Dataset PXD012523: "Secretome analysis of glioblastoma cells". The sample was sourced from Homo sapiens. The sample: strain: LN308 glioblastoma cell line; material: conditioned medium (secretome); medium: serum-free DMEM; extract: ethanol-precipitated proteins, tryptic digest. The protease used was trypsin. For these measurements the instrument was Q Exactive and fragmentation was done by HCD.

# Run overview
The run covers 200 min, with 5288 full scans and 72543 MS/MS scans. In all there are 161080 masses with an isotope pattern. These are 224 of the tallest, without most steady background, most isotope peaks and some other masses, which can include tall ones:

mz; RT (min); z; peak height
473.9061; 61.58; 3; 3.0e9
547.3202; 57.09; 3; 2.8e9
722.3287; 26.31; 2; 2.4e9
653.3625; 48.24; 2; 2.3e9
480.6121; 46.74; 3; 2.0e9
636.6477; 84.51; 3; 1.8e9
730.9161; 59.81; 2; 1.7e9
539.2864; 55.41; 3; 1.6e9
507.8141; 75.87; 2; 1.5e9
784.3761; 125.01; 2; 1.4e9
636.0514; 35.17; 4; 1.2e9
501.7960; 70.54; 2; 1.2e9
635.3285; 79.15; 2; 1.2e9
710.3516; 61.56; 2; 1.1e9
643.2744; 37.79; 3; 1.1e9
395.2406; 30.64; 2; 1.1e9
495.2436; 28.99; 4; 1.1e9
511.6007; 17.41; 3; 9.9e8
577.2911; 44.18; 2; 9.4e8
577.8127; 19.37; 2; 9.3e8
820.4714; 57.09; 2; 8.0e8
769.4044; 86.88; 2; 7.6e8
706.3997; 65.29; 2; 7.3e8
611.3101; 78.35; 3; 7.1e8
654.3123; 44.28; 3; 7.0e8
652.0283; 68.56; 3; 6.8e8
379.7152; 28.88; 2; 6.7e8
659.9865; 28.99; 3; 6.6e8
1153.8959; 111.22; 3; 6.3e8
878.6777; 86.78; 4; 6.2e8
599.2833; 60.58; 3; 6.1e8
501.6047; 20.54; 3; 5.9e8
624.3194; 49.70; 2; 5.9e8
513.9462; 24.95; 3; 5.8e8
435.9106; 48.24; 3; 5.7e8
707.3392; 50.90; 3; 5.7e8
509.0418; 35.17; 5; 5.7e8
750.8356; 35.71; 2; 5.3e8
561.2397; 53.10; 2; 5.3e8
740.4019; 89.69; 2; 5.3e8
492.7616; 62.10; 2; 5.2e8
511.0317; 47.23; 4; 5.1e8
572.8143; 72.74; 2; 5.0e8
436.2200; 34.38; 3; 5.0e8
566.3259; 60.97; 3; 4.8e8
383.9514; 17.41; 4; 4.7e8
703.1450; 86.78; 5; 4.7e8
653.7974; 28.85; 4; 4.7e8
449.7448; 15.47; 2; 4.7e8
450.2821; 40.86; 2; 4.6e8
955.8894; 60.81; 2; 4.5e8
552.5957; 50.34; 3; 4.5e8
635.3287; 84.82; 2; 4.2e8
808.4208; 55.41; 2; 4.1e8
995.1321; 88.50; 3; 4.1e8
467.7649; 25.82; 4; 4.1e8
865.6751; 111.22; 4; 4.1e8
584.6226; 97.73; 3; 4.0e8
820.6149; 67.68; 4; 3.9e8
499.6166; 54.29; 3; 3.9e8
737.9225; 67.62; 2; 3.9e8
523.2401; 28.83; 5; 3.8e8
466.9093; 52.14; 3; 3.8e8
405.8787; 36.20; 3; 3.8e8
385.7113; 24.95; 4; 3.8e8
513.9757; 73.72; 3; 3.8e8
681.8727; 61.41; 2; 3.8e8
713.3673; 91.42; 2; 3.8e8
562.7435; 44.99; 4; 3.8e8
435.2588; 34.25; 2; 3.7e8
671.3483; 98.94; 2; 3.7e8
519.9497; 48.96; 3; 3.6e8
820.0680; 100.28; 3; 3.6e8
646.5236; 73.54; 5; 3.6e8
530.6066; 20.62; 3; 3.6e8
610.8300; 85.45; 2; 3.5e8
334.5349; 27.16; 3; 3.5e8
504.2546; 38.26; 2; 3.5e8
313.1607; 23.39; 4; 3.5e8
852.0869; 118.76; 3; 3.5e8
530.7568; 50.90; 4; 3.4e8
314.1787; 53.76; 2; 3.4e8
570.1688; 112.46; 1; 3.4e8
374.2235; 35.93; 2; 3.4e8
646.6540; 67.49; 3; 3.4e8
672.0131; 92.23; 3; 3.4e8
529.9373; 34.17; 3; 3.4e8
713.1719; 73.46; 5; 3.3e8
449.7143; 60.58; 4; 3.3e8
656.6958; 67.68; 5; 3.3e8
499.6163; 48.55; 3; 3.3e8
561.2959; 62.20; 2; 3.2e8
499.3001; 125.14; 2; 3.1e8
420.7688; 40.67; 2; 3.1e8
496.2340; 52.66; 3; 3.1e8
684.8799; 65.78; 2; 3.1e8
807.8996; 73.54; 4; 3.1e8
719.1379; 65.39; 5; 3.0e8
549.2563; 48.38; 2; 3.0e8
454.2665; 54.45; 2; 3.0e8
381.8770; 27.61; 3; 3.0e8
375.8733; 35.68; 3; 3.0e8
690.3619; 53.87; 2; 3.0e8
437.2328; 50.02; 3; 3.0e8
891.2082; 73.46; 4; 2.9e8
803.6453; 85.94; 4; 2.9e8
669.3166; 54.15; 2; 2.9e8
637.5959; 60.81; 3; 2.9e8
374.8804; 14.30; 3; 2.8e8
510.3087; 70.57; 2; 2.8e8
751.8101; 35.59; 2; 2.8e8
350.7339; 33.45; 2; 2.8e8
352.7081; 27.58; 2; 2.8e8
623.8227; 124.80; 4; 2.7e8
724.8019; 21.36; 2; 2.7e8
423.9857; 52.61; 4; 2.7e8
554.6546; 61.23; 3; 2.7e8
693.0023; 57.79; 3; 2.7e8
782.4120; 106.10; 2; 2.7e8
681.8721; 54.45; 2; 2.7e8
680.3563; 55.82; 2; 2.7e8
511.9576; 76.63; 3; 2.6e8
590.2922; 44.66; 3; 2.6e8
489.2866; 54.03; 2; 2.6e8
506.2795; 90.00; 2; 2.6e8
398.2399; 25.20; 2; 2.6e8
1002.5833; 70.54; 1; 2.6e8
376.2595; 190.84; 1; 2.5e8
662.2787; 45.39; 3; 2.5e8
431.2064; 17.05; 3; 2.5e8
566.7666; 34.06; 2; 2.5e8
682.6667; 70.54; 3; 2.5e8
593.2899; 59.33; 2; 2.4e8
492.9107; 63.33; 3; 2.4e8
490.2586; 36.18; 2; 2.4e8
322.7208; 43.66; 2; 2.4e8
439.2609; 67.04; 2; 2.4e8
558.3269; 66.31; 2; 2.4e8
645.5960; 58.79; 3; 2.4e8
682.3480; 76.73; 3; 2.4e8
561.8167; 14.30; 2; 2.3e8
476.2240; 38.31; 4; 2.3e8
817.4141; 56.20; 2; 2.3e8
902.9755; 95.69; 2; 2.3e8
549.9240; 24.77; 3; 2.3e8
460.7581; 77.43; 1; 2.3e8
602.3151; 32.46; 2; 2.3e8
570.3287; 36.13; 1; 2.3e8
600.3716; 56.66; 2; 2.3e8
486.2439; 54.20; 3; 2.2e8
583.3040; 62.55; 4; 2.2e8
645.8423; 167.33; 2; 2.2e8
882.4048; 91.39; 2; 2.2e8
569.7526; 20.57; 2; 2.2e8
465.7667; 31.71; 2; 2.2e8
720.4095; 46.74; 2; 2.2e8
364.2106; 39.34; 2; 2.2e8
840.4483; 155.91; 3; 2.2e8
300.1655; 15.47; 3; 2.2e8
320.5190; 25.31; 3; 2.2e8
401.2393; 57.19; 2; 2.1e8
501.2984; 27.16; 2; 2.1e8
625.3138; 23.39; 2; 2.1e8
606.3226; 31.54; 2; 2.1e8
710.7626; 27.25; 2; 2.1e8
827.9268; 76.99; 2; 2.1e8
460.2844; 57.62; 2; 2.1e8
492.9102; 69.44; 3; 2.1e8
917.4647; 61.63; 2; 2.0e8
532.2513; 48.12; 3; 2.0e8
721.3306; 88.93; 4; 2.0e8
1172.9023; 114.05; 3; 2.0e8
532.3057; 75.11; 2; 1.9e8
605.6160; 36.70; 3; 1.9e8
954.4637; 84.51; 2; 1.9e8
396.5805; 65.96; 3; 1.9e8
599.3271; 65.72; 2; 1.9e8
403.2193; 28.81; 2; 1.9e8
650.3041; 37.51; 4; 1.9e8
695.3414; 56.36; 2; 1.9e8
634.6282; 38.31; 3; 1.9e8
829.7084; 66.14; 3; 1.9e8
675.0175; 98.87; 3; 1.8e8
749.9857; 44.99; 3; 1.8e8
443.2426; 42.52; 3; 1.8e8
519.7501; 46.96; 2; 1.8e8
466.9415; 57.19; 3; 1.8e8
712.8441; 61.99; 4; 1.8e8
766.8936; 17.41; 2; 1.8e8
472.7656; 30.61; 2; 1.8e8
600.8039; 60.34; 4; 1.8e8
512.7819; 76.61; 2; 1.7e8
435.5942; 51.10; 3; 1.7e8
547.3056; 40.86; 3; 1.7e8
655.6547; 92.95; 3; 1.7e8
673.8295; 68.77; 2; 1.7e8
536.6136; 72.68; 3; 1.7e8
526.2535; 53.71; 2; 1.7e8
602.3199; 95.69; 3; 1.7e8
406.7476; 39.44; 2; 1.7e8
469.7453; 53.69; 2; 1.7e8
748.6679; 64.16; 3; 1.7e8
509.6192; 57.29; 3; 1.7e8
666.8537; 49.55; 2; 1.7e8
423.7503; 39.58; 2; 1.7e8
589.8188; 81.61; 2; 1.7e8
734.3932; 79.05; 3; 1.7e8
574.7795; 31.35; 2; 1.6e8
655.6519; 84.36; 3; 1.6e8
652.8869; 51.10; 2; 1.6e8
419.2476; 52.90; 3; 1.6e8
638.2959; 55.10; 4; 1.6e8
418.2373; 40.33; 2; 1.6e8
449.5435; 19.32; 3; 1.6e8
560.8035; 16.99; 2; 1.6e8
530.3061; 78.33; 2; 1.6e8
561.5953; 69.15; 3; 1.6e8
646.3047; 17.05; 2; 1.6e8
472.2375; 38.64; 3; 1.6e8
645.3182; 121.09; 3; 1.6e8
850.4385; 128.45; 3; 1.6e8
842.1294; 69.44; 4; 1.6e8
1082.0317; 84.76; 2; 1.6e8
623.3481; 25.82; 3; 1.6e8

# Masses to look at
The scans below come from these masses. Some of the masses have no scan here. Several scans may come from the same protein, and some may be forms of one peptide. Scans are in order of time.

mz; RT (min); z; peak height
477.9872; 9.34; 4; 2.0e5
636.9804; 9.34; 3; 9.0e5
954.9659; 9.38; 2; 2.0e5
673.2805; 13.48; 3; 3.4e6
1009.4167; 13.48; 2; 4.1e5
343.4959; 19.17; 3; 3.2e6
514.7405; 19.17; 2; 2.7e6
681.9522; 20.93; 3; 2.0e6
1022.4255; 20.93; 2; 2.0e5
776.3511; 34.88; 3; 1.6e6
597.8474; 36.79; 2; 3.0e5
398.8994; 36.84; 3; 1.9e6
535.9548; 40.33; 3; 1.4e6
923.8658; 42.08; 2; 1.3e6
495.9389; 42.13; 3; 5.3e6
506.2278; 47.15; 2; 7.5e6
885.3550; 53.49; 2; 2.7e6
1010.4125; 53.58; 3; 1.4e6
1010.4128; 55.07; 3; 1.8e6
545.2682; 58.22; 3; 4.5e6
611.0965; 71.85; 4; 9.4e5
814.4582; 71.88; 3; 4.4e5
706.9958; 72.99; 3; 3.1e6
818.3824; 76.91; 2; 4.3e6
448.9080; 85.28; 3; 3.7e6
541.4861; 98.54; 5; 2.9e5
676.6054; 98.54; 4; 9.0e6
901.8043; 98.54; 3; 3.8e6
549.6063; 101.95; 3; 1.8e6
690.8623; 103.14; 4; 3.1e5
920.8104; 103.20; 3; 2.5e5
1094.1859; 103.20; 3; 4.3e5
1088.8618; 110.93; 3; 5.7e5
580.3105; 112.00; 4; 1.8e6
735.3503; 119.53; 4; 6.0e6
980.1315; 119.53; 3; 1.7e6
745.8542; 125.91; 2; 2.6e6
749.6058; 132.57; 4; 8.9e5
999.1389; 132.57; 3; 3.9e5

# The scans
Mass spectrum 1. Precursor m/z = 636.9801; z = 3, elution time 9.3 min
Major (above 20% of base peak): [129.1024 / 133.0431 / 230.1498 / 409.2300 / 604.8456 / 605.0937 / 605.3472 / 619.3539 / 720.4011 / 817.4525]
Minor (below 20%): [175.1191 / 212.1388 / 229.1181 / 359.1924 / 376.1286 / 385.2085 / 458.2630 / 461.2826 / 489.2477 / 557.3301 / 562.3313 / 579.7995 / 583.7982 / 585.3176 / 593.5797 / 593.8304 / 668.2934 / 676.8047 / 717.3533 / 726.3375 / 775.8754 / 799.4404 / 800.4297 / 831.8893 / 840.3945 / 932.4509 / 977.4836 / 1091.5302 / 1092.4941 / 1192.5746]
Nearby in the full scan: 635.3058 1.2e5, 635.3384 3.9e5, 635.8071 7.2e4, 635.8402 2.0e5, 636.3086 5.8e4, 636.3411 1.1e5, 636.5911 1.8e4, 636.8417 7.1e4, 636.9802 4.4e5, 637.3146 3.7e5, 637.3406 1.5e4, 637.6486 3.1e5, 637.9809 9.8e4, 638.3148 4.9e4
Ion assignments: 133.04 imm. C(cam), 175.12 y1, 212.14 b2-H2O, 229.12 internal EV, 230.15 b2, 359.19 b3, 376.13 internal C[+57.0215]TN, 409.23 y8++, 458.26 b4, 461.28 y4, 489.25 y9++, 557.33 b5, 562.33 y5, 619.35 y6, 668.29 y12-NH3++, 676.80 y12++, 717.35 b6, 720.40 y7, 726.34 y13++, 775.88 y14++, 799.44 y8-H2O, 800.43 y8-NH3, 817.45 y8, 831.89 y15-NH3++, 840.39 y15++, 932.45 b8, 977.48 y9, 1091.53 y10, 1192.57 y11
Sequences that fit:
#1 TKEVVC[+57.0215]TNC[+57.0215]PTGTTGKR, high
Source protein: Laminin subunit gamma-1 (LAMC1, P11047)

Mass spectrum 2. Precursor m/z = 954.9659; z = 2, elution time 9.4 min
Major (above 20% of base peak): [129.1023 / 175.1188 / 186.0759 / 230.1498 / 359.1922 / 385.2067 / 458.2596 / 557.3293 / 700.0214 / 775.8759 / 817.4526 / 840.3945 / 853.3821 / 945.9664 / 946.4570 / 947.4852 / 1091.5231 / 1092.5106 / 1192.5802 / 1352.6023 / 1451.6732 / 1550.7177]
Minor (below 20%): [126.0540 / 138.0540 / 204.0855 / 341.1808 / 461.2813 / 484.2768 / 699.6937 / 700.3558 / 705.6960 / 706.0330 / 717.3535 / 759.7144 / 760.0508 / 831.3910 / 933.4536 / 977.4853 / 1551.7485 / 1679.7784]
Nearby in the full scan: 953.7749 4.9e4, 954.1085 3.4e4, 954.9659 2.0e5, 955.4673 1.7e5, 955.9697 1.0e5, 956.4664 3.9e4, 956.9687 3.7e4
The same neutral mass as scan 1, in a different charge state and at about the same time. The peaks in common include that scan's y1, y4, y8, y9, y10, y11, y14++ and y15++.
Ion assignments: 175.12 y1, 230.15 b2, 341.18 b3-H2O, 359.19 b3, 458.26 b4, 461.28 y4, 557.33 b5, 717.35 b6, 775.88 y14++, 817.45 y8, 831.39 y15-H2O++, 840.39 y15++, 945.97 prec-H2O++, 946.46 prec-NH3++, 977.49 y9, 1091.52 y10, 1192.58 y11, 1352.60 y12, 1451.67 y13, 1679.78 y15
Sequences that fit:
#1 TKEVVC[+57.0215]TNC[+57.0215]PTGTTGKR, high
Source protein: Laminin subunit gamma-1 (LAMC1, P11047)

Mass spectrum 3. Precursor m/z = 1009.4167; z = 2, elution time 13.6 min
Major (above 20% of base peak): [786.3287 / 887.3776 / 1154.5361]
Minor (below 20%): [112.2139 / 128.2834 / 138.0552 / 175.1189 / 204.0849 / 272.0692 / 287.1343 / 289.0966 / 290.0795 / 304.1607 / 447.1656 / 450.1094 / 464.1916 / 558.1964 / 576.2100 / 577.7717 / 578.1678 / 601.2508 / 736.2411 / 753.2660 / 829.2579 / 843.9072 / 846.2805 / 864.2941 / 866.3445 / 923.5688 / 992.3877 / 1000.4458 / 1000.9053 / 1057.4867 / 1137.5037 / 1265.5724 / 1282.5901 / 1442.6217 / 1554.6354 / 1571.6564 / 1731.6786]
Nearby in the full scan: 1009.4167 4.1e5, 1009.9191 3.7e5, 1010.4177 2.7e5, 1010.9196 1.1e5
Ion assignments: 175.12 y1, 272.07 internal C[+57.0215]E-H2O, 287.13 b3, 289.10 internal QC[+57.0215], 290.08 internal C[+57.0215]E, 304.16 y2, 447.17 b4, 450.11 internal C[+57.0215]EC[+57.0215], 464.19 y3, 558.20 b5-H2O, 576.21 b5, 577.77 y10++, 578.17 internal QC[+57.0215]EC[+57.0215], 601.25 y4, 736.24 b6, 786.33 y6, 846.28 b7-H2O, 864.29 b7, 866.34 y14++, 887.38 y7, 1000.91 prec-NH3++, 1057.49 y9, 1137.50 y10-NH3, 1154.54 y10, 1265.57 y11-NH3, 1282.59 y11, 1442.62 y12, 1554.64 b14, 1571.66 y13, 1731.68 y14
Sequences that fit:
#1 TGQC[+57.0215]EC[+57.0215]QPGITGQHC[+57.0215]ER, high
Source protein: Laminin subunit gamma-1 (LAMC1, P11047)

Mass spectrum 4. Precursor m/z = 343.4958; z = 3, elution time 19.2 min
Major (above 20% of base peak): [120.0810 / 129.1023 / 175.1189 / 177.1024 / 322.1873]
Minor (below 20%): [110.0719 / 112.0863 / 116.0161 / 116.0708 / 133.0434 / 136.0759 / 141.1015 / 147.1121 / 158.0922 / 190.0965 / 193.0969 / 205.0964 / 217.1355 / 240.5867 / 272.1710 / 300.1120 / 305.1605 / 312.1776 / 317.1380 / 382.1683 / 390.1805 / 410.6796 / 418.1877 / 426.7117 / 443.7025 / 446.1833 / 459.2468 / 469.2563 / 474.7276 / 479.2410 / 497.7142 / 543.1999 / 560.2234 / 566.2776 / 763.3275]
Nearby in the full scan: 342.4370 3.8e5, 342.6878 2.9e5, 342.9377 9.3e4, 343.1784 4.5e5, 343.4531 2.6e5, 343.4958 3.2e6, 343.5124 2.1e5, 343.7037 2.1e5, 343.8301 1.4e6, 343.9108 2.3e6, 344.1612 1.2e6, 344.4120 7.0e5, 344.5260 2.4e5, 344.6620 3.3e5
Ion assignments: 112.09 imm. R-NH3, 120.08 imm. F, 133.04 a1, 158.09 y1-NH3, 175.12 y1, 300.11 b2-NH3, 305.16 y2-NH3, 317.14 b2, 322.19 y2, 418.19 a3, 446.18 b3, 469.26 y3, 543.20 b4-NH3, 560.22 b4, 566.28 y4-NH3
Sequences that fit:
#1 C[+57.0215]RENFFR, high
Source protein: Laminin subunit gamma-1 (LAMC1, P11047)

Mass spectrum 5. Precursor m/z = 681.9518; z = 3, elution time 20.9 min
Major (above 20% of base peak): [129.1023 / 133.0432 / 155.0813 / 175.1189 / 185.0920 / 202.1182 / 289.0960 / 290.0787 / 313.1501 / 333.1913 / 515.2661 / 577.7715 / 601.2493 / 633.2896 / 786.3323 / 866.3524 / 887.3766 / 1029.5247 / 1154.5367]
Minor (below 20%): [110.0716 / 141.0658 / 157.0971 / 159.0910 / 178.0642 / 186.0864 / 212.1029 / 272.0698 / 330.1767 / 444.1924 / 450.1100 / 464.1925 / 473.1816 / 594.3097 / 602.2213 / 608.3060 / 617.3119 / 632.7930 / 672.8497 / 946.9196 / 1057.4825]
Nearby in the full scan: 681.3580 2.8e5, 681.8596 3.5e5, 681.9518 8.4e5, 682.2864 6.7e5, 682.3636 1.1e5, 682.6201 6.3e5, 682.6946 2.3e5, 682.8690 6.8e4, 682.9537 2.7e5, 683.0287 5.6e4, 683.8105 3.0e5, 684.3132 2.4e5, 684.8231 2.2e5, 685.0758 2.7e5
Relative to scan 3, the neutral mass is about 26.01 Da heavier. The peaks in common include scan 3's y3, y4, y6, y7, y9, y10, y10++ and y14++. Shifted by that mass: scan 3's b3 to 313.15, b4 to 473.18, b5 to 602.22.
Ion assignments: 110.07 imm. H, 133.04 imm. C(cam), 155.08 internal PG, 157.10 a2, 175.12 y1, 185.09 b2, 186.09 internal GQ, 272.07 internal C[+57.0215]E-H2O, 289.10 internal QC[+57.0215], 290.08 internal C[+57.0215]E, 313.15 b3, 444.19 y7++, 450.11 internal C[+57.0215]EC[+57.0215], 464.19 y3, 473.18 b4, 577.77 y10++, 601.25 y4, 602.22 b5, 632.79 y11-H2O++, 633.29 y11-NH3++, 786.33 y6, 866.35 y14++, 887.38 y7, 1057.48 y9, 1154.54 y10
Sequences that fit:
#1 [+26.0157]-TGQC[+57.0215]EC[+57.0215]QPGITGQHC[+57.0215]ER, fairly high
Source protein: Laminin subunit gamma-1 (LAMC1, P11047)

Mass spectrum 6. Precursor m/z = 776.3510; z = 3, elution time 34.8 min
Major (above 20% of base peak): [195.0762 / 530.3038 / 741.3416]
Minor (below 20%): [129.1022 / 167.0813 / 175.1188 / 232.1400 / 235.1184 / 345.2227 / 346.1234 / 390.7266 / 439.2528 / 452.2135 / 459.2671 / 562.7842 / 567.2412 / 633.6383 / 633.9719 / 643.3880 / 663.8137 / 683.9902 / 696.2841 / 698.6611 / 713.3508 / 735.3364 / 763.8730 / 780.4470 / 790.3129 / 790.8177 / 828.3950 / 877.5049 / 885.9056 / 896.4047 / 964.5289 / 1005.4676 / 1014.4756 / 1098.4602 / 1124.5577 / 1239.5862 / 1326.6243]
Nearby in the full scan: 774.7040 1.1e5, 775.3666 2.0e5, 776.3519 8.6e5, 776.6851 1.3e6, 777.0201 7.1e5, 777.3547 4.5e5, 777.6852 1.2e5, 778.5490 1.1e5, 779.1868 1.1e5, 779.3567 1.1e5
Ion assignments: nothing assigned
Sequences that fit: not identified

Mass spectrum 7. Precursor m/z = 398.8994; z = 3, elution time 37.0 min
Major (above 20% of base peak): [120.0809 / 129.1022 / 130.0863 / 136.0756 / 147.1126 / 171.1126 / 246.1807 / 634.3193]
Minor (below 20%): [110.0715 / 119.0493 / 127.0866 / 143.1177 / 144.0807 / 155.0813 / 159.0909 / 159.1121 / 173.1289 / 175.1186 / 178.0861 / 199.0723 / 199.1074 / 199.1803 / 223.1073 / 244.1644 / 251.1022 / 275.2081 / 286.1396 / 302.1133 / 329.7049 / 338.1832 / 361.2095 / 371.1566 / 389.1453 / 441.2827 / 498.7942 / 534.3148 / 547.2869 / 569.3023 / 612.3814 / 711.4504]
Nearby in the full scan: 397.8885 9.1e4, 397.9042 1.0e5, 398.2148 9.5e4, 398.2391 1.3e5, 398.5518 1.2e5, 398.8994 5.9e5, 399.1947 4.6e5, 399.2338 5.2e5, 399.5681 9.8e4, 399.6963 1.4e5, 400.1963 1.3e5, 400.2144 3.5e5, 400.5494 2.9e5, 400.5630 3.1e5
Ion assignments: 110.07 imm. H, 129.10 y1-H2O, 130.09 y1-NH3, 147.11 y1, 171.11 a2, 199.11 b2, 275.21 y2, 286.14 a3, 338.18 internal SHL, 371.16 b4, 441.28 y8++, 498.79 y9++, 534.31 y10++, 612.38 y5, 711.45 y6
Sequences that fit:
#1 [+26.0157]-TADGIVSHLKK, fairly high
Source protein: Protein disulfide-isomerase A3 (PDIA3, P30101)

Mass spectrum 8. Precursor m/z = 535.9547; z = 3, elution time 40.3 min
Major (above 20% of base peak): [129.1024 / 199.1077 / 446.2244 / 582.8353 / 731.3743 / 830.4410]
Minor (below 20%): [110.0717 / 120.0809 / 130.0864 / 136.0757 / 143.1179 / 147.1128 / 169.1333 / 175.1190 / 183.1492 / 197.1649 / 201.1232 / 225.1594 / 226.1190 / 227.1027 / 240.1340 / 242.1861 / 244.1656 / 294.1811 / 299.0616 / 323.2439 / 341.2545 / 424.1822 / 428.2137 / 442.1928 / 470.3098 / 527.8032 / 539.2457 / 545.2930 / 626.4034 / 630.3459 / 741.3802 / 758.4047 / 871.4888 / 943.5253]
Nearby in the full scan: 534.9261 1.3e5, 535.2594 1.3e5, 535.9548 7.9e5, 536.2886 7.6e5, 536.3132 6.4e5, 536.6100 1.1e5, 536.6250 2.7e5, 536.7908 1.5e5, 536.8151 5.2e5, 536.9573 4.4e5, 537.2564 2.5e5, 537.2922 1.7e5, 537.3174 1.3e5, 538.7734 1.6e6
Ion assignments: 129.10 y1-H2O, 130.09 y1-NH3, 147.11 y1, 199.11 a2, 227.10 b2, 244.17 y2, 294.18 internal PPV, 424.18 b4-H2O, 442.19 b4, 539.25 b5, 582.84 y10++, 630.35 y5, 741.38 y6-NH3, 758.40 y6, 830.44 b8-H2O, 871.49 y7
Sequences that fit:
#1 [+26.0157]-EATNPPVIQEEKPK, fairly high
Source protein: Protein disulfide-isomerase A3 (PDIA3, P30101)

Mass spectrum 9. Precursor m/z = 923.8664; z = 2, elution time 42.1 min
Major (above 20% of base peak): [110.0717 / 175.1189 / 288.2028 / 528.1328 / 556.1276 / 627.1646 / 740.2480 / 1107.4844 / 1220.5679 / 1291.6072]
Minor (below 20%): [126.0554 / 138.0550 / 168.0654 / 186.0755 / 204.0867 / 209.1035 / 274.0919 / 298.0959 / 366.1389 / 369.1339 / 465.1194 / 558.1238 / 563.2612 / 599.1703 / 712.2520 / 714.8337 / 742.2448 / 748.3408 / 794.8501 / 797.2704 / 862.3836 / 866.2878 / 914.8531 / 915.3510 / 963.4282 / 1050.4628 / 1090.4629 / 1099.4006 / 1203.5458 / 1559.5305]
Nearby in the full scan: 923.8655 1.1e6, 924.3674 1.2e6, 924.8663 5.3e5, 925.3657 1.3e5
Ion assignments: nothing assigned
Sequences that fit: no peptide assigned

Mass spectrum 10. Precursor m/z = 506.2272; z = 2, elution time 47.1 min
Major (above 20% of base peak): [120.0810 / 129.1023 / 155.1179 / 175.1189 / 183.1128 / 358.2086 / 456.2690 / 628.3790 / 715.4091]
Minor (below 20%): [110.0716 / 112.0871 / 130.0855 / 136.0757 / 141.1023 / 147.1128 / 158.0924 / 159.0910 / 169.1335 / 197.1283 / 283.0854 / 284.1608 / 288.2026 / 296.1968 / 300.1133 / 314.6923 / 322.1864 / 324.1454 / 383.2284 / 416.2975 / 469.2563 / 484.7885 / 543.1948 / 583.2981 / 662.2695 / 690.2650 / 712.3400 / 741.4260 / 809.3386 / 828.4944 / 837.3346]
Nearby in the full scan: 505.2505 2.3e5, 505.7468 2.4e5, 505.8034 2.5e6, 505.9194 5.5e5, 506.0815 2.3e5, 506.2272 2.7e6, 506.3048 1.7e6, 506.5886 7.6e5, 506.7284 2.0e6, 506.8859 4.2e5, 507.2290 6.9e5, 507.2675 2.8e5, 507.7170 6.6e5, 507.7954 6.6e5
Compared with scan 4, the neutral mass is about 17.03 Da lighter. The peaks in common include that scan's y1, y2 and y3. Moved by the same mass: scan 4's b2 to 300.11, b4 to 543.19.
Ion assignments: 112.09 imm. R-NH3, 120.08 imm. F, 158.09 y1-NH3, 175.12 y1, 283.09 b2-NH3, 300.11 b2, 322.19 y2, 469.26 y3, 543.19 b4, 583.30 y4, 662.27 a5, 690.27 b5, 712.34 y5, 809.34 a6, 837.33 b6
Sequences that fit:
#1 C[+39.9949]RENFFR, medium
Source protein: Laminin subunit gamma-1 (LAMC1, P11047), if the peptide is right

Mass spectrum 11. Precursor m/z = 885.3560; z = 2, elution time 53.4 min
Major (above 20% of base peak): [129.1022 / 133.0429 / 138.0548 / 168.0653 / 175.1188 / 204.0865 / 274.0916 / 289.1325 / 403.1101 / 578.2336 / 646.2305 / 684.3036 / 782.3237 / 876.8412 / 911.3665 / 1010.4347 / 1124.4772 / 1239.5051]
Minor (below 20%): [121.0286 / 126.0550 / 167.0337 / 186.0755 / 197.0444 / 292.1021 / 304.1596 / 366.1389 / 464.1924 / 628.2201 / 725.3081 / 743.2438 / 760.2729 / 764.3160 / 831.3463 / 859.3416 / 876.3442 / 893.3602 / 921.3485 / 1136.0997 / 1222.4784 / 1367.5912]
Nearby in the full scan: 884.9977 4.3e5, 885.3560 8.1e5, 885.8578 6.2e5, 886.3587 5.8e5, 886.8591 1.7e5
Ion assignments: 133.04 imm. C(cam), 175.12 y1, 289.13 internal C[+57.0215]K, 304.16 y2, 403.11 b3, 464.19 y3, 578.23 y4, 628.22 b5-H2O, 646.23 b5, 684.30 y11++, 725.31 y5, 743.24 b6-NH3, 760.27 b6, 764.32 y12++, 782.32 y6, 831.35 a7, 859.34 b7, 876.34 prec-H2O++, 876.84 prec-NH3++, 893.36 y7-H2O, 911.37 y7, 1010.43 y8, 1124.48 y9, 1222.48 y10-NH3, 1239.51 y10, 1367.59 y11
Sequences that fit:
#1 C[+39.9949]VC[+57.0215]KDNVEGFNC[+57.0215]ER, medium
Source protein: Laminin subunit gamma-1 (LAMC1, P11047), if the peptide is right

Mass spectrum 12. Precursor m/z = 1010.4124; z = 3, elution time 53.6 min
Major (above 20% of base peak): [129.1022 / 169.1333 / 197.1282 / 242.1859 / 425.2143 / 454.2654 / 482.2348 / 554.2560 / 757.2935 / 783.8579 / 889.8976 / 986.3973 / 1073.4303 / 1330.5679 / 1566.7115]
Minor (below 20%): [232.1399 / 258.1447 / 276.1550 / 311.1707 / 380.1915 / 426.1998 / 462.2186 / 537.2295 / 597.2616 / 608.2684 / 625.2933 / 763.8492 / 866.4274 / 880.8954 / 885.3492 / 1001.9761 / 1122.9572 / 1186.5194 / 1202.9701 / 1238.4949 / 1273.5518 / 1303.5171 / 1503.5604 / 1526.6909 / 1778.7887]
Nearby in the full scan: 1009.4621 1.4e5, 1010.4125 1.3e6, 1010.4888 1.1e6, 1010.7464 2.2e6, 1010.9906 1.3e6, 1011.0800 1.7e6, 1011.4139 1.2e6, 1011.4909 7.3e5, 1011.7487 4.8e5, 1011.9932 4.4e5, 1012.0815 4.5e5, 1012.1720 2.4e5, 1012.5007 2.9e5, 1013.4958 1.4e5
Ion assignments: 169.13 a2, 197.13 b2, 232.14 y2, 258.14 internal GSL, 311.17 b3, 425.21 b4, 454.27 internal PVGSL, 482.23 y4, 554.26 b5, 597.26 y5, 608.27 b6-NH3, 625.29 b6, 757.29 y6, 763.85 y14++, 885.35 y7, 986.40 y8, 1073.43 y9, 1122.96 y20++, 1186.52 y10, 1202.97 y21++, 1238.49 y22++, 1273.55 y11, 1330.57 y12, 1526.69 y14
Sequences that fit:
#1 [+26.0157]-LGNNEAC[+57.0215]SSC[+57.0215]HC[+57.0215]SPVGSLSTQC[+57.0215]DSYGR, fairly high
Source protein: Laminin subunit gamma-1 (LAMC1, P11047)

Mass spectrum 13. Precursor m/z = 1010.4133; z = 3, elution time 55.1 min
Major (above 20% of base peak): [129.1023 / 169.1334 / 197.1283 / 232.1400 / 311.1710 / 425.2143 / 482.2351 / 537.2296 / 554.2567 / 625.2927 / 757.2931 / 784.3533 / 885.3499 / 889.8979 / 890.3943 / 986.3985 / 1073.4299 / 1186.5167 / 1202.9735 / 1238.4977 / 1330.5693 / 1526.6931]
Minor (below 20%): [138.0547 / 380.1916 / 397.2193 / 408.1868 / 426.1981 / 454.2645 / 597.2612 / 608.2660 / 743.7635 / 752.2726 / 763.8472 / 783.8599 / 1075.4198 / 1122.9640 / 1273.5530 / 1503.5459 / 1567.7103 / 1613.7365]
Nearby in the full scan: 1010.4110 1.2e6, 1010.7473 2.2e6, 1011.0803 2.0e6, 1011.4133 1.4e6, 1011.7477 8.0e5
The same precursor as scan 12. Shared peaks include that scan's y10, y11, y12, y14, y14++, y20++, y21++ and y22++.
Ion assignments: 169.13 a2, 197.13 b2, 232.14 y2, 311.17 b3, 397.22 a4, 408.19 b4-NH3, 425.21 b4, 454.26 internal PVGSL, 482.24 y4, 554.26 b5, 597.26 y5, 608.27 b6-NH3, 625.29 b6, 743.76 b13-NH3++, 752.27 b13++, 757.29 y6, 763.85 y14++, 885.35 y7, 986.40 y8, 1073.43 y9, 1122.96 y20++, 1186.52 y10, 1202.97 y21++, 1238.50 y22++, 1273.55 y11, 1330.57 y12, 1503.55 b13, 1526.69 y14, 1613.74 y15
Sequences that fit:
#1 [+26.0157]-LGNNEAC[+57.0215]SSC[+57.0215]HC[+57.0215]SPVGSLSTQC[+57.0215]DSYGR, fairly high
Source protein: Laminin subunit gamma-1 (LAMC1, P11047)

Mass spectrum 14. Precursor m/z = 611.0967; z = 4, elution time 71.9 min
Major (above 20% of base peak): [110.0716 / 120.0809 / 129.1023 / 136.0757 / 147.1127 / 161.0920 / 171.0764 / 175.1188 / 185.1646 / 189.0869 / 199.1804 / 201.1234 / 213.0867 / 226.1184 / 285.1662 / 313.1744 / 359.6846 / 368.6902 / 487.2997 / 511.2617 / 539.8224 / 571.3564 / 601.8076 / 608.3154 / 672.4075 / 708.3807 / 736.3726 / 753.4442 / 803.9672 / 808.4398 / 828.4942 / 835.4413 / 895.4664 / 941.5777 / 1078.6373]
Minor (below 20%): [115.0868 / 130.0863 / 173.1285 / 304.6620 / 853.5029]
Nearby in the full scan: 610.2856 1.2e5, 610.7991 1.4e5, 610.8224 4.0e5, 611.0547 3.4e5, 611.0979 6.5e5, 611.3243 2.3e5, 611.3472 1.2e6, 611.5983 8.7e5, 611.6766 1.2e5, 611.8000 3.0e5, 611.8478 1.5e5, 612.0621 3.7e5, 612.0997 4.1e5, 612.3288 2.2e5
Ion assignments: 110.07 imm. H, 173.13 internal VT-CO, 175.12 y1, 201.12 internal VT, 226.12 internal PQ, 285.17 b2, 304.66 b5++, 359.68 b6-H2O++, 368.69 b6++, 511.26 b4, 539.82 y10++, 571.36 y5, 608.32 b5, 672.41 y6, 708.38 a6, 736.37 b6, 753.44 y15++, 803.97 y16++, 828.49 y8, 835.44 b7, 853.50 y17++, 941.58 y9, 1078.64 y10
Sequences that fit:
#1 QRPEPQVTGTVGLHLGVTPSVIR, high
Source protein: Tripeptidyl-peptidase 1 (TPP1, O14773)

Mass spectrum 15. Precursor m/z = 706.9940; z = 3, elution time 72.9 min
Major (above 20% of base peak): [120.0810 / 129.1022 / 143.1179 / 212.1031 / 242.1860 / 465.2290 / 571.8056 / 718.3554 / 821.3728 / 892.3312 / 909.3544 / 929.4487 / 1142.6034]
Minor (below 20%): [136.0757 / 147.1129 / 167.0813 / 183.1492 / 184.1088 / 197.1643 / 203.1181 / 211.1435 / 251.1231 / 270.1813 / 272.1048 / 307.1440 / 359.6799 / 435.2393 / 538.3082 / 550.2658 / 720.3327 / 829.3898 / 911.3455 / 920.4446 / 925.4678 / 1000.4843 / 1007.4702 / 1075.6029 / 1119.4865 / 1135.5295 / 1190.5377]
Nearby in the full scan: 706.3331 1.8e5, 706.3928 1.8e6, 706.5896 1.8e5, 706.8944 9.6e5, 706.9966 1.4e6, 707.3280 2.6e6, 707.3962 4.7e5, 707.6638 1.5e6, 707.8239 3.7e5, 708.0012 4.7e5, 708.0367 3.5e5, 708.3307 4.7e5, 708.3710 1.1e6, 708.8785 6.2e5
Ion assignments: 120.08 imm. F, 129.10 y1-H2O, 147.11 y1, 272.10 b2, 307.14 y2, 359.68 y6++, 435.24 y3, 465.23 y8++, 550.27 y4, 718.36 y6, 892.33 b8-NH3, 909.35 b8, 929.45 y8, 1000.48 y9, 1119.49 b10, 1190.54 b11
Sequences that fit:
#1 C[+39.9949]KDGFFGNPLAPNPADKC[+57.0215]K, medium
Source protein: Laminin subunit gamma-1 (LAMC1, P11047), if the peptide is right

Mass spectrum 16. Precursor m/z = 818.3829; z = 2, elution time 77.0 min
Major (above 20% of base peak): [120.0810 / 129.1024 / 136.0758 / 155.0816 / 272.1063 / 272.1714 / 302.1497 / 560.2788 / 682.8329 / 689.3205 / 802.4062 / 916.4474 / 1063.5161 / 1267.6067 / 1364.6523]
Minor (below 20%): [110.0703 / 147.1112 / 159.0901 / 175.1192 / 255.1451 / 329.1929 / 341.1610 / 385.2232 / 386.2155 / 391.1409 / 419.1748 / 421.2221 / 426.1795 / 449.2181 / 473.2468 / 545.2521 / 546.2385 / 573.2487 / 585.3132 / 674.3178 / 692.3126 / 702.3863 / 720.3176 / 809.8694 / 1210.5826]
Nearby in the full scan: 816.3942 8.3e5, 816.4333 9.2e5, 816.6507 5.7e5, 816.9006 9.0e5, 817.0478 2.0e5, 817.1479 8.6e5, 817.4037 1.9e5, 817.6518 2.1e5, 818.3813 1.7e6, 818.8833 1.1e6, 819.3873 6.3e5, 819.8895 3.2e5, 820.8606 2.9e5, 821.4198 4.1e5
Ion assignments: 120.08 imm. F, 155.08 internal PG, 175.12 y1, 255.15 y2-NH3, 272.11 b2, 272.17 y2, 302.15 internal PGF, 341.16 a3, 386.22 y3, 426.18 b4, 449.22 internal PGFF, 473.25 y4, 545.25 a5, 560.28 y5, 573.25 b5, 674.32 y12-NH3++, 682.83 y12++, 689.32 y6, 720.32 b6, 802.41 y7, 809.87 prec-NH3++, 916.45 y8, 1063.52 y9, 1210.58 y10, 1267.61 y11, 1364.65 y12
Sequences that fit:
#1 C[+39.9949]KPGFFNLESSNPR, medium
Source protein: Laminin subunit gamma-1 (LAMC1, P11047), if the peptide is right

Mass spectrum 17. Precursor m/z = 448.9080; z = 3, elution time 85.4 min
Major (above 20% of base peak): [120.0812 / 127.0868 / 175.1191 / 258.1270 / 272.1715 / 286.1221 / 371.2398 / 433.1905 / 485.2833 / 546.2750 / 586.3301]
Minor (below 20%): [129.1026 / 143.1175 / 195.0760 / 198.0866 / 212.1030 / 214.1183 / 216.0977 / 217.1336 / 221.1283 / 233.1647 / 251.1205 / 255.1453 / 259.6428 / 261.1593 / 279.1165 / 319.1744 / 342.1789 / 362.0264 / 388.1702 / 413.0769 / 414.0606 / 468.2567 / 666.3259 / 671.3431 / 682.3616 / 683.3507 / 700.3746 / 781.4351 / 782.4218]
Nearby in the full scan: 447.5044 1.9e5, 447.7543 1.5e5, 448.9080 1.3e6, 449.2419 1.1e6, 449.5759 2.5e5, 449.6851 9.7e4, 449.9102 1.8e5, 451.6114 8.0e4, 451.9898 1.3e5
Ion assignments: 120.08 imm. F, 127.09 a1, 175.12 y1, 198.09 internal NT-H2O, 214.12 internal VN, 216.10 internal NT, 233.16 internal FI-CO, 251.12 internal MF-CO, 255.15 y2-NH3, 258.13 a2, 261.16 internal FI, 272.17 y2, 279.12 internal MF, 286.12 b2, 342.18 y6-NH3++, 371.24 y3, 433.19 b3, 468.26 y4-NH3, 485.28 y4, 546.28 b4, 586.33 y5, 682.36 y6-H2O, 683.35 y6-NH3, 700.37 y6, 781.44 y7-H2O, 782.42 y7-NH3
Sequences that fit:
#1 [+57.0215]-PMFIVNTNVPR, medium
Source protein: Macrophage migration inhibitory factor (MIF, P14174), if the peptide is right

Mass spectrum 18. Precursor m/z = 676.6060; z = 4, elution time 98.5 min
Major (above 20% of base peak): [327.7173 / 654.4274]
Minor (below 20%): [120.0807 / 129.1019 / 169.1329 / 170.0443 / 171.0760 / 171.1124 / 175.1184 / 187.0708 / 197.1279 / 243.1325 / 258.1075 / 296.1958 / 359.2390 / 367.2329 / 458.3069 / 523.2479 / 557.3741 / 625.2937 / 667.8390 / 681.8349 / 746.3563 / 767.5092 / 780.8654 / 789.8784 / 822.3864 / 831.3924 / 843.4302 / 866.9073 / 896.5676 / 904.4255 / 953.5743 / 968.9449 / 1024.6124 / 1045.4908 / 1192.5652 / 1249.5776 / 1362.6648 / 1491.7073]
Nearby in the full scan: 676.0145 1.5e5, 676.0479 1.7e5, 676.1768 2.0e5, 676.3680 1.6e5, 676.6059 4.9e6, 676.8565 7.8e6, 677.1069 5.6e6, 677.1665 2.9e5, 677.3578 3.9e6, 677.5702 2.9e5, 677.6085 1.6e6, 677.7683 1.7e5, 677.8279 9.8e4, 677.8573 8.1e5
Ion assignments: 120.08 imm. F, 169.13 internal PV-CO, 171.11 internal GL, 175.12 y1, 187.07 internal GE, 197.13 internal PV, 243.13 internal EL, 258.11 internal AGE, 296.20 internal PVV, 327.72 y6++, 359.24 y3, 367.23 internal PVVA, 458.31 y4, 523.25 b9++, 557.37 y5, 625.29 b11++, 654.43 y6, 681.83 b12++, 746.36 b13++, 767.51 y7, 780.87 b14-H2O++, 789.88 b14++, 831.39 b15-H2O++, 843.43 b7, 866.91 b16-H2O++, 904.43 b17++, 953.57 y9, 968.94 b18++, 1024.61 y10, 1045.49 b9, 1192.57 b10, 1249.58 b11, 1362.66 b12, 1491.71 b13
Sequences that fit:
#1 KTFSHELSDFGLESTAGEIPVVAIR, high
Source protein: Protein disulfide-isomerase A3 (PDIA3, P30101)

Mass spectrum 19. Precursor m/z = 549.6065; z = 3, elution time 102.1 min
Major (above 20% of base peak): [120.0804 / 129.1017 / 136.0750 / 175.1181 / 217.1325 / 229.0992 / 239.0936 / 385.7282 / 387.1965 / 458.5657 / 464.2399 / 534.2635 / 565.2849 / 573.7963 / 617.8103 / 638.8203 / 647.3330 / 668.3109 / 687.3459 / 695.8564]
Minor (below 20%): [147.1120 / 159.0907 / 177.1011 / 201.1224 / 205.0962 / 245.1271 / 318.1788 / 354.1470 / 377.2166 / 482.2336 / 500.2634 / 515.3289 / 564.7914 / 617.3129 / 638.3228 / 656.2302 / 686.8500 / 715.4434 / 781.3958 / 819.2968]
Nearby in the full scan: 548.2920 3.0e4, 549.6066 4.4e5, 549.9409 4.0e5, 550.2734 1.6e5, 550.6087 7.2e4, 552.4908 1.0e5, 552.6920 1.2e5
Ion assignments: nothing assigned
Sequences that fit: no confident match

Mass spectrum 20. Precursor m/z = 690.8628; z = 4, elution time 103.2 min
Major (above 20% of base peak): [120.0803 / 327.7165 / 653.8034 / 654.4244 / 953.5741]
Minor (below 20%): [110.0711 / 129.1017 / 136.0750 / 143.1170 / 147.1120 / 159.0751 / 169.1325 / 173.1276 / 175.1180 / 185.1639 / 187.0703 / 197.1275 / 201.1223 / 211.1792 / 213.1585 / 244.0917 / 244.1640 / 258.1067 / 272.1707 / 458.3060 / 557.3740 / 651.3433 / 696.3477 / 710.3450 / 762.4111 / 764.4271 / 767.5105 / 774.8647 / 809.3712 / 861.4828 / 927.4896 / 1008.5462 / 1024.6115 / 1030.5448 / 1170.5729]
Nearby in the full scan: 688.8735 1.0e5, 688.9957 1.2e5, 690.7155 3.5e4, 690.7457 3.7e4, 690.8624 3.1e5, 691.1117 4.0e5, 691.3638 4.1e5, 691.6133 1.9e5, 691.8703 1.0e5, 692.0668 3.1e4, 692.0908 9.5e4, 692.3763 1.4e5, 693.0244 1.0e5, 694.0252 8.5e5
Ion assignments: nothing assigned
Sequences that fit: unidentified

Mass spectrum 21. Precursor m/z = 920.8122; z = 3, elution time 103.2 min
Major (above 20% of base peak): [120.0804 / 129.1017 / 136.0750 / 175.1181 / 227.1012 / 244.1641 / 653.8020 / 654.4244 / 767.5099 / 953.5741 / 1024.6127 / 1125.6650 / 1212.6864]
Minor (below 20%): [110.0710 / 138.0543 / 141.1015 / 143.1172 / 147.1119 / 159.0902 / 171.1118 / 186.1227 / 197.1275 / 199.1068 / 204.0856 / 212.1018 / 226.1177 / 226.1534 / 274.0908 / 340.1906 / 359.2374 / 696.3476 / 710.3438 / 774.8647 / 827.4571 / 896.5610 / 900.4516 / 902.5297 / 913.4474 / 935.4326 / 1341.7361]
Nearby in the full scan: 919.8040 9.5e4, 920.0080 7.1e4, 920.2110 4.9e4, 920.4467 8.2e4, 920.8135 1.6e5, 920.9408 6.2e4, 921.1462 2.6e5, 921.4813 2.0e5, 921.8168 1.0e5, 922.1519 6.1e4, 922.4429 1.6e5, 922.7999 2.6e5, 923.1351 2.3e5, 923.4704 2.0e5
Ion assignments: 110.07 imm. H, 120.08 imm. F, 143.12 internal GL-CO, 171.11 internal GL, 175.12 y1, 186.12 b1, 197.13 internal PV, 359.24 y3, 653.80 b11++, 654.42 y6, 710.34 b12++, 767.51 y7, 774.86 b13++, 896.56 y8, 900.45 b7, 953.57 y9, 1024.61 y10, 1125.67 y11, 1212.69 y12, 1341.74 y13
Sequences that fit:
#1 [+57.0215]-KTFSHELSDFGLESTAGEIPVVAIR, low
#2 KTFSH[+57.0215]ELSDFGLESTAGEIPVVAIR, very low
The peaks do not settle the modification site.
Source protein: Protein disulfide-isomerase A3 (PDIA3, P30101), if the peptide is right

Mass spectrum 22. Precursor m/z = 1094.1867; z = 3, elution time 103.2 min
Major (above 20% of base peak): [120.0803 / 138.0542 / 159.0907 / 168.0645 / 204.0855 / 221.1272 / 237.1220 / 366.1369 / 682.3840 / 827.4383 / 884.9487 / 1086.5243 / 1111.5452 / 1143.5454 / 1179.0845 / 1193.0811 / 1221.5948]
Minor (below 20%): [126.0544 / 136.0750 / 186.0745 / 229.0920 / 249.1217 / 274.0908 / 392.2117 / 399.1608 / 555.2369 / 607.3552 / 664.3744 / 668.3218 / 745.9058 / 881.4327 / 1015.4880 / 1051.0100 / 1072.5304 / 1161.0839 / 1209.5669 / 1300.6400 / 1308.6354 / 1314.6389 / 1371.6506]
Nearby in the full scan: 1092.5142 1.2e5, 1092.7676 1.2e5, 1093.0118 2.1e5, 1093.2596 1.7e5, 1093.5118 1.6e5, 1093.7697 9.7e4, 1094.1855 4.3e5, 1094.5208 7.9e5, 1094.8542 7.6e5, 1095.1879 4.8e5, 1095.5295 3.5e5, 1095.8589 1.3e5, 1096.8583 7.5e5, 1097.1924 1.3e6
Ion assignments: 120.08 imm. F, 136.08 imm. Y, 159.09 imm. W, 221.13 internal TF-CO, 229.09 internal NN, 237.12 y2, 249.12 internal TF, 607.36 b10++, 664.37 b11++, 682.38 b6, 745.91 b12++, 827.44 b13++, 884.95 b14++, 1015.49 b16++, 1051.01 b17++, 1086.52 b18++, 1143.55 b19++, 1193.08 b20++, 1221.59 b21++, 1314.64 b22++, 1371.65 b23++
Sequences that fit:
#1 LRISPDRVYINYYDM[+15.9949]NAANVGWNNSTFA, high
Source protein: Macrophage migration inhibitory factor (MIF, P14174)

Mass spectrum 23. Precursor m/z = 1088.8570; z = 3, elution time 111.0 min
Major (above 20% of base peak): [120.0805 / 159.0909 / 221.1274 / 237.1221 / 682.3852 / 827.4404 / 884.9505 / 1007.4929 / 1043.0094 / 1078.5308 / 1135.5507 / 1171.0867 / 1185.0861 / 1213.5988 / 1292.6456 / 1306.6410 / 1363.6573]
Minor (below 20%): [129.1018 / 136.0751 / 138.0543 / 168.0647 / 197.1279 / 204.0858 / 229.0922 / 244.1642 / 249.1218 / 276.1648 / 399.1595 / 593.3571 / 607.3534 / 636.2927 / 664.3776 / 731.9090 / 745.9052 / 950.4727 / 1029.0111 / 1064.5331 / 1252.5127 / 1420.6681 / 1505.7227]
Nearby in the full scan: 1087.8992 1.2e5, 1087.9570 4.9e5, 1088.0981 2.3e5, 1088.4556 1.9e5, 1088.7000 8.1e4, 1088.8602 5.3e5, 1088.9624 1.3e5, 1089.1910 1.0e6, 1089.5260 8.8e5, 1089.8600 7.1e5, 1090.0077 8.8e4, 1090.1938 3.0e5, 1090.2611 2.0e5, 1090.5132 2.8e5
Against scan 22, this peptide measures about 15.99 Da lighter. The peaks in common include that scan's b6, b10++, b11++, b12++, b13++, b14++ and y2. Shifted by that mass, divided by the ion's charge: scan 22's b16++ to 1007.49, b17++ to 1043.01, b18++ to 1078.53, b19++ to 1135.55, b20++ to 1185.09.
Ion assignments: 120.08 imm. F, 136.08 imm. Y, 159.09 imm. W, 221.13 internal TF-CO, 229.09 internal NN, 237.12 y2, 249.12 internal TF, 607.35 b10++, 664.38 b11++, 682.39 b6, 745.91 b12++, 827.44 b13++, 884.95 b14++, 950.47 b15++, 1007.49 b16++, 1043.01 b17++, 1078.53 b18++, 1135.55 b19++, 1185.09 b20++, 1213.60 b21++, 1306.64 b22++, 1363.66 b23++, 1420.67 b24++, 1505.72 b26-H2O++
Sequences that fit:
#1 LRISPDRVYINYYDMNAANVGWNNSTFA, high
Source protein: Macrophage migration inhibitory factor (MIF, P14174)

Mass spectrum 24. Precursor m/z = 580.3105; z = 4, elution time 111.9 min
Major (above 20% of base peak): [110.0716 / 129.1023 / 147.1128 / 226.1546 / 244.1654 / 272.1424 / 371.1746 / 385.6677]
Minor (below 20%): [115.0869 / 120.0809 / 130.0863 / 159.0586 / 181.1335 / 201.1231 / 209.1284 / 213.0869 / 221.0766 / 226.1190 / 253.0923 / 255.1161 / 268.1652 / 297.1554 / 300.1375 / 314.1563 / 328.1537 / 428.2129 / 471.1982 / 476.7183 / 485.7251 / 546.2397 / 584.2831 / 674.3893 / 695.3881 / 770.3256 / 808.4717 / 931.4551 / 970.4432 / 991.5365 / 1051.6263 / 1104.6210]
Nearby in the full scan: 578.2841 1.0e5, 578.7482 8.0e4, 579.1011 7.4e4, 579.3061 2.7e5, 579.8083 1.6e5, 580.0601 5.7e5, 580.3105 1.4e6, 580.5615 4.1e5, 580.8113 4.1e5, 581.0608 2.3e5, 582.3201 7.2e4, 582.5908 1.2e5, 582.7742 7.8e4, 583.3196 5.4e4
Ion assignments: nothing assigned
Sequences that fit: not identified

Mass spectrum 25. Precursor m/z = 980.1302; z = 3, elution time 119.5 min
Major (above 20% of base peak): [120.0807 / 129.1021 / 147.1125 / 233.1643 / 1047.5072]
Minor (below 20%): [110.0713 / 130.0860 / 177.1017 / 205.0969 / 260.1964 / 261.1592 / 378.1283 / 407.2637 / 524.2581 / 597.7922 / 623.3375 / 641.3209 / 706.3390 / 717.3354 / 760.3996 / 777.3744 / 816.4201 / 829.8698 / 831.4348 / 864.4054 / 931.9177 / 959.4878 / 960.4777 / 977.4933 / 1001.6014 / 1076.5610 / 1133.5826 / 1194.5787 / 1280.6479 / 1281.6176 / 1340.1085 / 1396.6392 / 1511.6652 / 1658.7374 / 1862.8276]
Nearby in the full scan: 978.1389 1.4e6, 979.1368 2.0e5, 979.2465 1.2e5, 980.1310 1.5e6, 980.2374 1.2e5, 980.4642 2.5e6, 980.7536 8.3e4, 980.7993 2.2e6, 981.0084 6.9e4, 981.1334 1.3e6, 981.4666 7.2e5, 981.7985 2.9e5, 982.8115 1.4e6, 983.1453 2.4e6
Ion assignments: 110.07 imm. H, 120.08 imm. F, 129.10 y1-H2O, 130.09 y1-NH3, 147.11 y1, 177.10 internal GF-CO, 205.10 internal GF, 233.16 a2, 260.20 y2, 261.16 b2, 378.13 internal FDD, 407.26 y3, 524.26 y9++, 597.79 y10++, 623.34 y5, 706.34 b6, 760.40 y6, 777.37 b7, 829.87 y14++, 831.43 y7, 864.41 b8, 931.92 y16++, 959.49 b9-H2O, 960.48 y8, 977.49 b9, 1047.51 y9, 1076.56 b10, 1133.58 b11, 1194.58 y10, 1280.65 b12, 1281.62 y11, 1340.11 b24++, 1396.64 y12, 1511.67 y13, 1658.74 y14, 1862.83 y16
Sequences that fit:
#1 FISDKDASIVGFFDDSFSEAHSEFLK, high
Source protein: Protein disulfide-isomerase A3 (PDIA3, P30101)

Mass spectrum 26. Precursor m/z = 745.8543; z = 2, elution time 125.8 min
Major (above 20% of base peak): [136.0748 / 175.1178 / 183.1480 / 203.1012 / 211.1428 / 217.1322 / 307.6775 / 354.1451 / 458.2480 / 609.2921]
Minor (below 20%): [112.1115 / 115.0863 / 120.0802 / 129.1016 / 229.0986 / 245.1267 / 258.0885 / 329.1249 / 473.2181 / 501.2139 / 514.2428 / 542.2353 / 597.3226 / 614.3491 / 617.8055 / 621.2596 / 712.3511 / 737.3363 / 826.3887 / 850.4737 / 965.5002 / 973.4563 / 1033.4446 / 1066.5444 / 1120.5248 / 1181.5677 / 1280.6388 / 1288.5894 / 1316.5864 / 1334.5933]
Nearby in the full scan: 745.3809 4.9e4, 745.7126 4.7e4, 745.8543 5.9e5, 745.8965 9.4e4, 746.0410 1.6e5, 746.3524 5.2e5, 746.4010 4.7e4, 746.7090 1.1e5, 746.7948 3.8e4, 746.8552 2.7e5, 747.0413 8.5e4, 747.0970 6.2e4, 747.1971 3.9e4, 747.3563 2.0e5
Ion assignments: 120.08 imm. F, 175.12 y1, 183.15 internal LP-CO, 211.14 internal LP, 217.13 internal PF-CO, 229.10 a2, 245.13 internal PF, 354.15 b3, 458.25 y3, 473.22 a4, 501.21 b4, 597.32 y4-NH3, 609.29 y9-NH3++, 614.35 y4, 617.81 y9++, 621.26 internal PFFND, 712.35 y5-NH3, 737.34 prec-NH3++, 826.39 y6-NH3, 973.46 y7-NH3, 1033.44 b8, 1120.52 y8-NH3, 1288.59 a10, 1316.59 b10
Sequences that fit:
#1 C[+39.9949]LPFFNDRPWR, medium
Source protein: Laminin subunit gamma-1 (LAMC1, P11047), if the peptide is right

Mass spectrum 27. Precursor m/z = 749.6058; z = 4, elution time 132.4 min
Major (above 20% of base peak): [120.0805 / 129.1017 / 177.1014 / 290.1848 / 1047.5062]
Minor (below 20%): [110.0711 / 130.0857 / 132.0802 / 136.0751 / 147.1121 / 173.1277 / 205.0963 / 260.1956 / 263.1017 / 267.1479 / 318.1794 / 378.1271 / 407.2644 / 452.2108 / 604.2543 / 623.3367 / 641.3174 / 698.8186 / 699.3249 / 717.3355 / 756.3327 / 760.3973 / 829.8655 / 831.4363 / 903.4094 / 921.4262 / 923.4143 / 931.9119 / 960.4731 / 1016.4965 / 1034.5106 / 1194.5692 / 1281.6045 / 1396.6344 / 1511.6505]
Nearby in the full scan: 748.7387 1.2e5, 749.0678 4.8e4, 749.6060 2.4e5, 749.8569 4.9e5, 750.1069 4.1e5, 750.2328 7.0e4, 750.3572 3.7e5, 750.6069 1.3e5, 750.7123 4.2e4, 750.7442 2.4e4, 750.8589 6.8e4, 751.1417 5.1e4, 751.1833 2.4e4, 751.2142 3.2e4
Against scan 25, the neutral mass is about 57.03 Da heavier. Recurring here: scan 25's y8, y9, y10, y11, y12, y13, y14++ and y16++. Moved by the same mass: that scan's b2 to 318.18, b8 to 921.43, b9 to 1034.51.
Ion assignments: 110.07 imm. H, 120.08 imm. F, 129.10 y1-H2O, 130.09 y1-NH3, 147.11 y1, 177.10 a1, 205.10 b1, 260.20 y2, 263.10 internal FD, 290.18 a2, 318.18 b2, 378.13 internal FDD, 407.26 y3, 452.21 b8-H2O++, 623.34 y5, 698.82 y12++, 699.32 y12++ isotope, 756.33 y13++, 760.40 y6, 829.87 y14++, 831.44 y7, 921.43 b8, 931.91 y16++, 960.47 y8, 1016.50 b9-H2O, 1034.51 b9, 1047.51 y9, 1194.57 y10, 1281.60 y11, 1396.63 y12, 1511.65 y13
Sequences that fit:
#1 [+57.0215]-FISDKDASIVGFFDDSFSEAHSEFLK, fairly high
Source protein: Protein disulfide-isomerase A3 (PDIA3, P30101)

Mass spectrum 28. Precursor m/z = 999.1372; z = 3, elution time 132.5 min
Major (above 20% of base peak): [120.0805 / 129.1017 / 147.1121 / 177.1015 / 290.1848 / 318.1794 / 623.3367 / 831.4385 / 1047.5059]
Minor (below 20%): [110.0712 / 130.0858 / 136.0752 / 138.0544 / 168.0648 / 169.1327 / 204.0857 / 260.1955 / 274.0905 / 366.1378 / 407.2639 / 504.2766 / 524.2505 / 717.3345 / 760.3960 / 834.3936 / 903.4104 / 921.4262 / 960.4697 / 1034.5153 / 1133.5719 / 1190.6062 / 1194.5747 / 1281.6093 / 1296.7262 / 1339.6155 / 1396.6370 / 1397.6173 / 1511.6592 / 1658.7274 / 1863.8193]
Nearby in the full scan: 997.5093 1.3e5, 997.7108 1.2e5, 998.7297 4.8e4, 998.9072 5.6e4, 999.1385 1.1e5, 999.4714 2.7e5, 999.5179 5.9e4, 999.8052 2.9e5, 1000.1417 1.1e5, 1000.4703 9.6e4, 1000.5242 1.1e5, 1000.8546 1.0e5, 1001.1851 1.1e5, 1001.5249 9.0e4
Same neutral mass as scan 27, at another charge and at about the same time. Recurring here: that scan's y6, y7, y8, y9, y10, y11, y12 and y13.
Ion assignments: 110.07 imm. H, 120.08 imm. F, 129.10 y1-H2O, 130.09 y1-NH3, 147.11 y1, 177.10 a1, 260.20 y2, 290.18 a2, 318.18 b2, 407.26 y3, 524.25 y9++, 623.34 y5, 760.40 y6, 831.44 y7, 834.39 b7, 903.41 y15++, 921.43 b8, 960.47 y8, 1034.52 b9, 1047.51 y9, 1133.57 b10, 1190.61 b11, 1194.57 y10, 1281.61 y11, 1339.62 y24++, 1396.64 y12, 1511.66 y13, 1658.73 y14
Sequences that fit:
#1 [+57.0215]-FISDKDASIVGFFDDSFSEAHSEFLK, medium
Source protein: Protein disulfide-isomerase A3 (PDIA3, P30101), if the peptide is right

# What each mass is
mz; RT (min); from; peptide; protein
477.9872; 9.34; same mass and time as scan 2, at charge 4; TKEVVC[+57.0215]TNC[+57.0215]PTGTTGKR; LAMC1
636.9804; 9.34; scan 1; TKEVVC[+57.0215]TNC[+57.0215]PTGTTGKR; LAMC1
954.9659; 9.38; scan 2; TKEVVC[+57.0215]TNC[+57.0215]PTGTTGKR; LAMC1
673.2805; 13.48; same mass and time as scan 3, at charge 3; TGQC[+57.0215]EC[+57.0215]QPGITGQHC[+57.0215]ER; LAMC1
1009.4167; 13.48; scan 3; TGQC[+57.0215]EC[+57.0215]QPGITGQHC[+57.0215]ER; LAMC1
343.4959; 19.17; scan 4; C[+57.0215]RENFFR; LAMC1
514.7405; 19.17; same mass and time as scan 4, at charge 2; C[+57.0215]RENFFR; LAMC1
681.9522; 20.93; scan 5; [+26.0157]-TGQC[+57.0215]EC[+57.0215]QPGITGQHC[+57.0215]ER; LAMC1
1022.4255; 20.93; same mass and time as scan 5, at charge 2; [+26.0157]-TGQC[+57.0215]EC[+57.0215]QPGITGQHC[+57.0215]ER; LAMC1
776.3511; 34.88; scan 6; not assigned; -
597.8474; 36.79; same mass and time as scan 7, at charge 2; [+26.0157]-TADGIVSHLKK; PDIA3
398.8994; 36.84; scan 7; [+26.0157]-TADGIVSHLKK; PDIA3
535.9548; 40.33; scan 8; [+26.0157]-EATNPPVIQEEKPK; PDIA3
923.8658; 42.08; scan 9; not assigned; -
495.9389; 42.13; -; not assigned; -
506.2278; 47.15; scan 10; C[+39.9949]RENFFR (uncertain); LAMC1, if the peptide is right
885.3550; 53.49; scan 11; C[+39.9949]VC[+57.0215]KDNVEGFNC[+57.0215]ER (uncertain); LAMC1, if the peptide is right
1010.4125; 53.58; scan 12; [+26.0157]-LGNNEAC[+57.0215]SSC[+57.0215]HC[+57.0215]SPVGSLSTQC[+57.0215]DSYGR; LAMC1
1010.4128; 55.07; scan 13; [+26.0157]-LGNNEAC[+57.0215]SSC[+57.0215]HC[+57.0215]SPVGSLSTQC[+57.0215]DSYGR; LAMC1
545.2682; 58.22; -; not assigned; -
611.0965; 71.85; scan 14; QRPEPQVTGTVGLHLGVTPSVIR; TPP1
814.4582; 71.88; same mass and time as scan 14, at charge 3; QRPEPQVTGTVGLHLGVTPSVIR; TPP1
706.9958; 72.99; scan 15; C[+39.9949]KDGFFGNPLAPNPADKC[+57.0215]K (uncertain); LAMC1, if the peptide is right
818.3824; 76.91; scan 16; C[+39.9949]KPGFFNLESSNPR (uncertain); LAMC1, if the peptide is right
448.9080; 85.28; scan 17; [+57.0215]-PMFIVNTNVPR (uncertain); MIF, if the peptide is right
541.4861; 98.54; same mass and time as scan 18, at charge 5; KTFSHELSDFGLESTAGEIPVVAIR; PDIA3
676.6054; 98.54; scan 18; KTFSHELSDFGLESTAGEIPVVAIR; PDIA3
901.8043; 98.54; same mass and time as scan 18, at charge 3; KTFSHELSDFGLESTAGEIPVVAIR; PDIA3
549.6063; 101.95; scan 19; not assigned; -
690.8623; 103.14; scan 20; not assigned; -
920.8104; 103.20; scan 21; [+57.0215]-KTFSHELSDFGLESTAGEIPVVAIR (only a guess); PDIA3, if the peptide is right
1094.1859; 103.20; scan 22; LRISPDRVYINYYDM[+15.9949]NAANVGWNNSTFA; MIF
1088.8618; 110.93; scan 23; LRISPDRVYINYYDMNAANVGWNNSTFA; MIF
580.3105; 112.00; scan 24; not assigned; -
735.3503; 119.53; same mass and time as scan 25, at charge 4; FISDKDASIVGFFDDSFSEAHSEFLK; PDIA3
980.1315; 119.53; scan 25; FISDKDASIVGFFDDSFSEAHSEFLK; PDIA3
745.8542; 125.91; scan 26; C[+39.9949]LPFFNDRPWR (uncertain); LAMC1, if the peptide is right
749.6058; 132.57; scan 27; [+57.0215]-FISDKDASIVGFFDDSFSEAHSEFLK; PDIA3
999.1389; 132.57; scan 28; [+57.0215]-FISDKDASIVGFFDDSFSEAHSEFLK (uncertain); PDIA3, if the peptide is right

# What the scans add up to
- Scans 1, 2, 3, 4, 5, 12 and 13: 4 peptides of Laminin subunit gamma-1 (LAMC1, P11047). These scans cover residues 382-415, 787-803 and 951-967 of its 1609 residues. Scans 10, 11, 15, 16 and 26 may belong here too.
- Scans 7, 8, 18, 25 and 27: 4 peptides of Protein disulfide-isomerase A3 (PDIA3, P30101). These scans cover residues 120-130, 148-173, 305-329 and 483-496 of its 505 residues. Scans 21 and 28 may belong here too.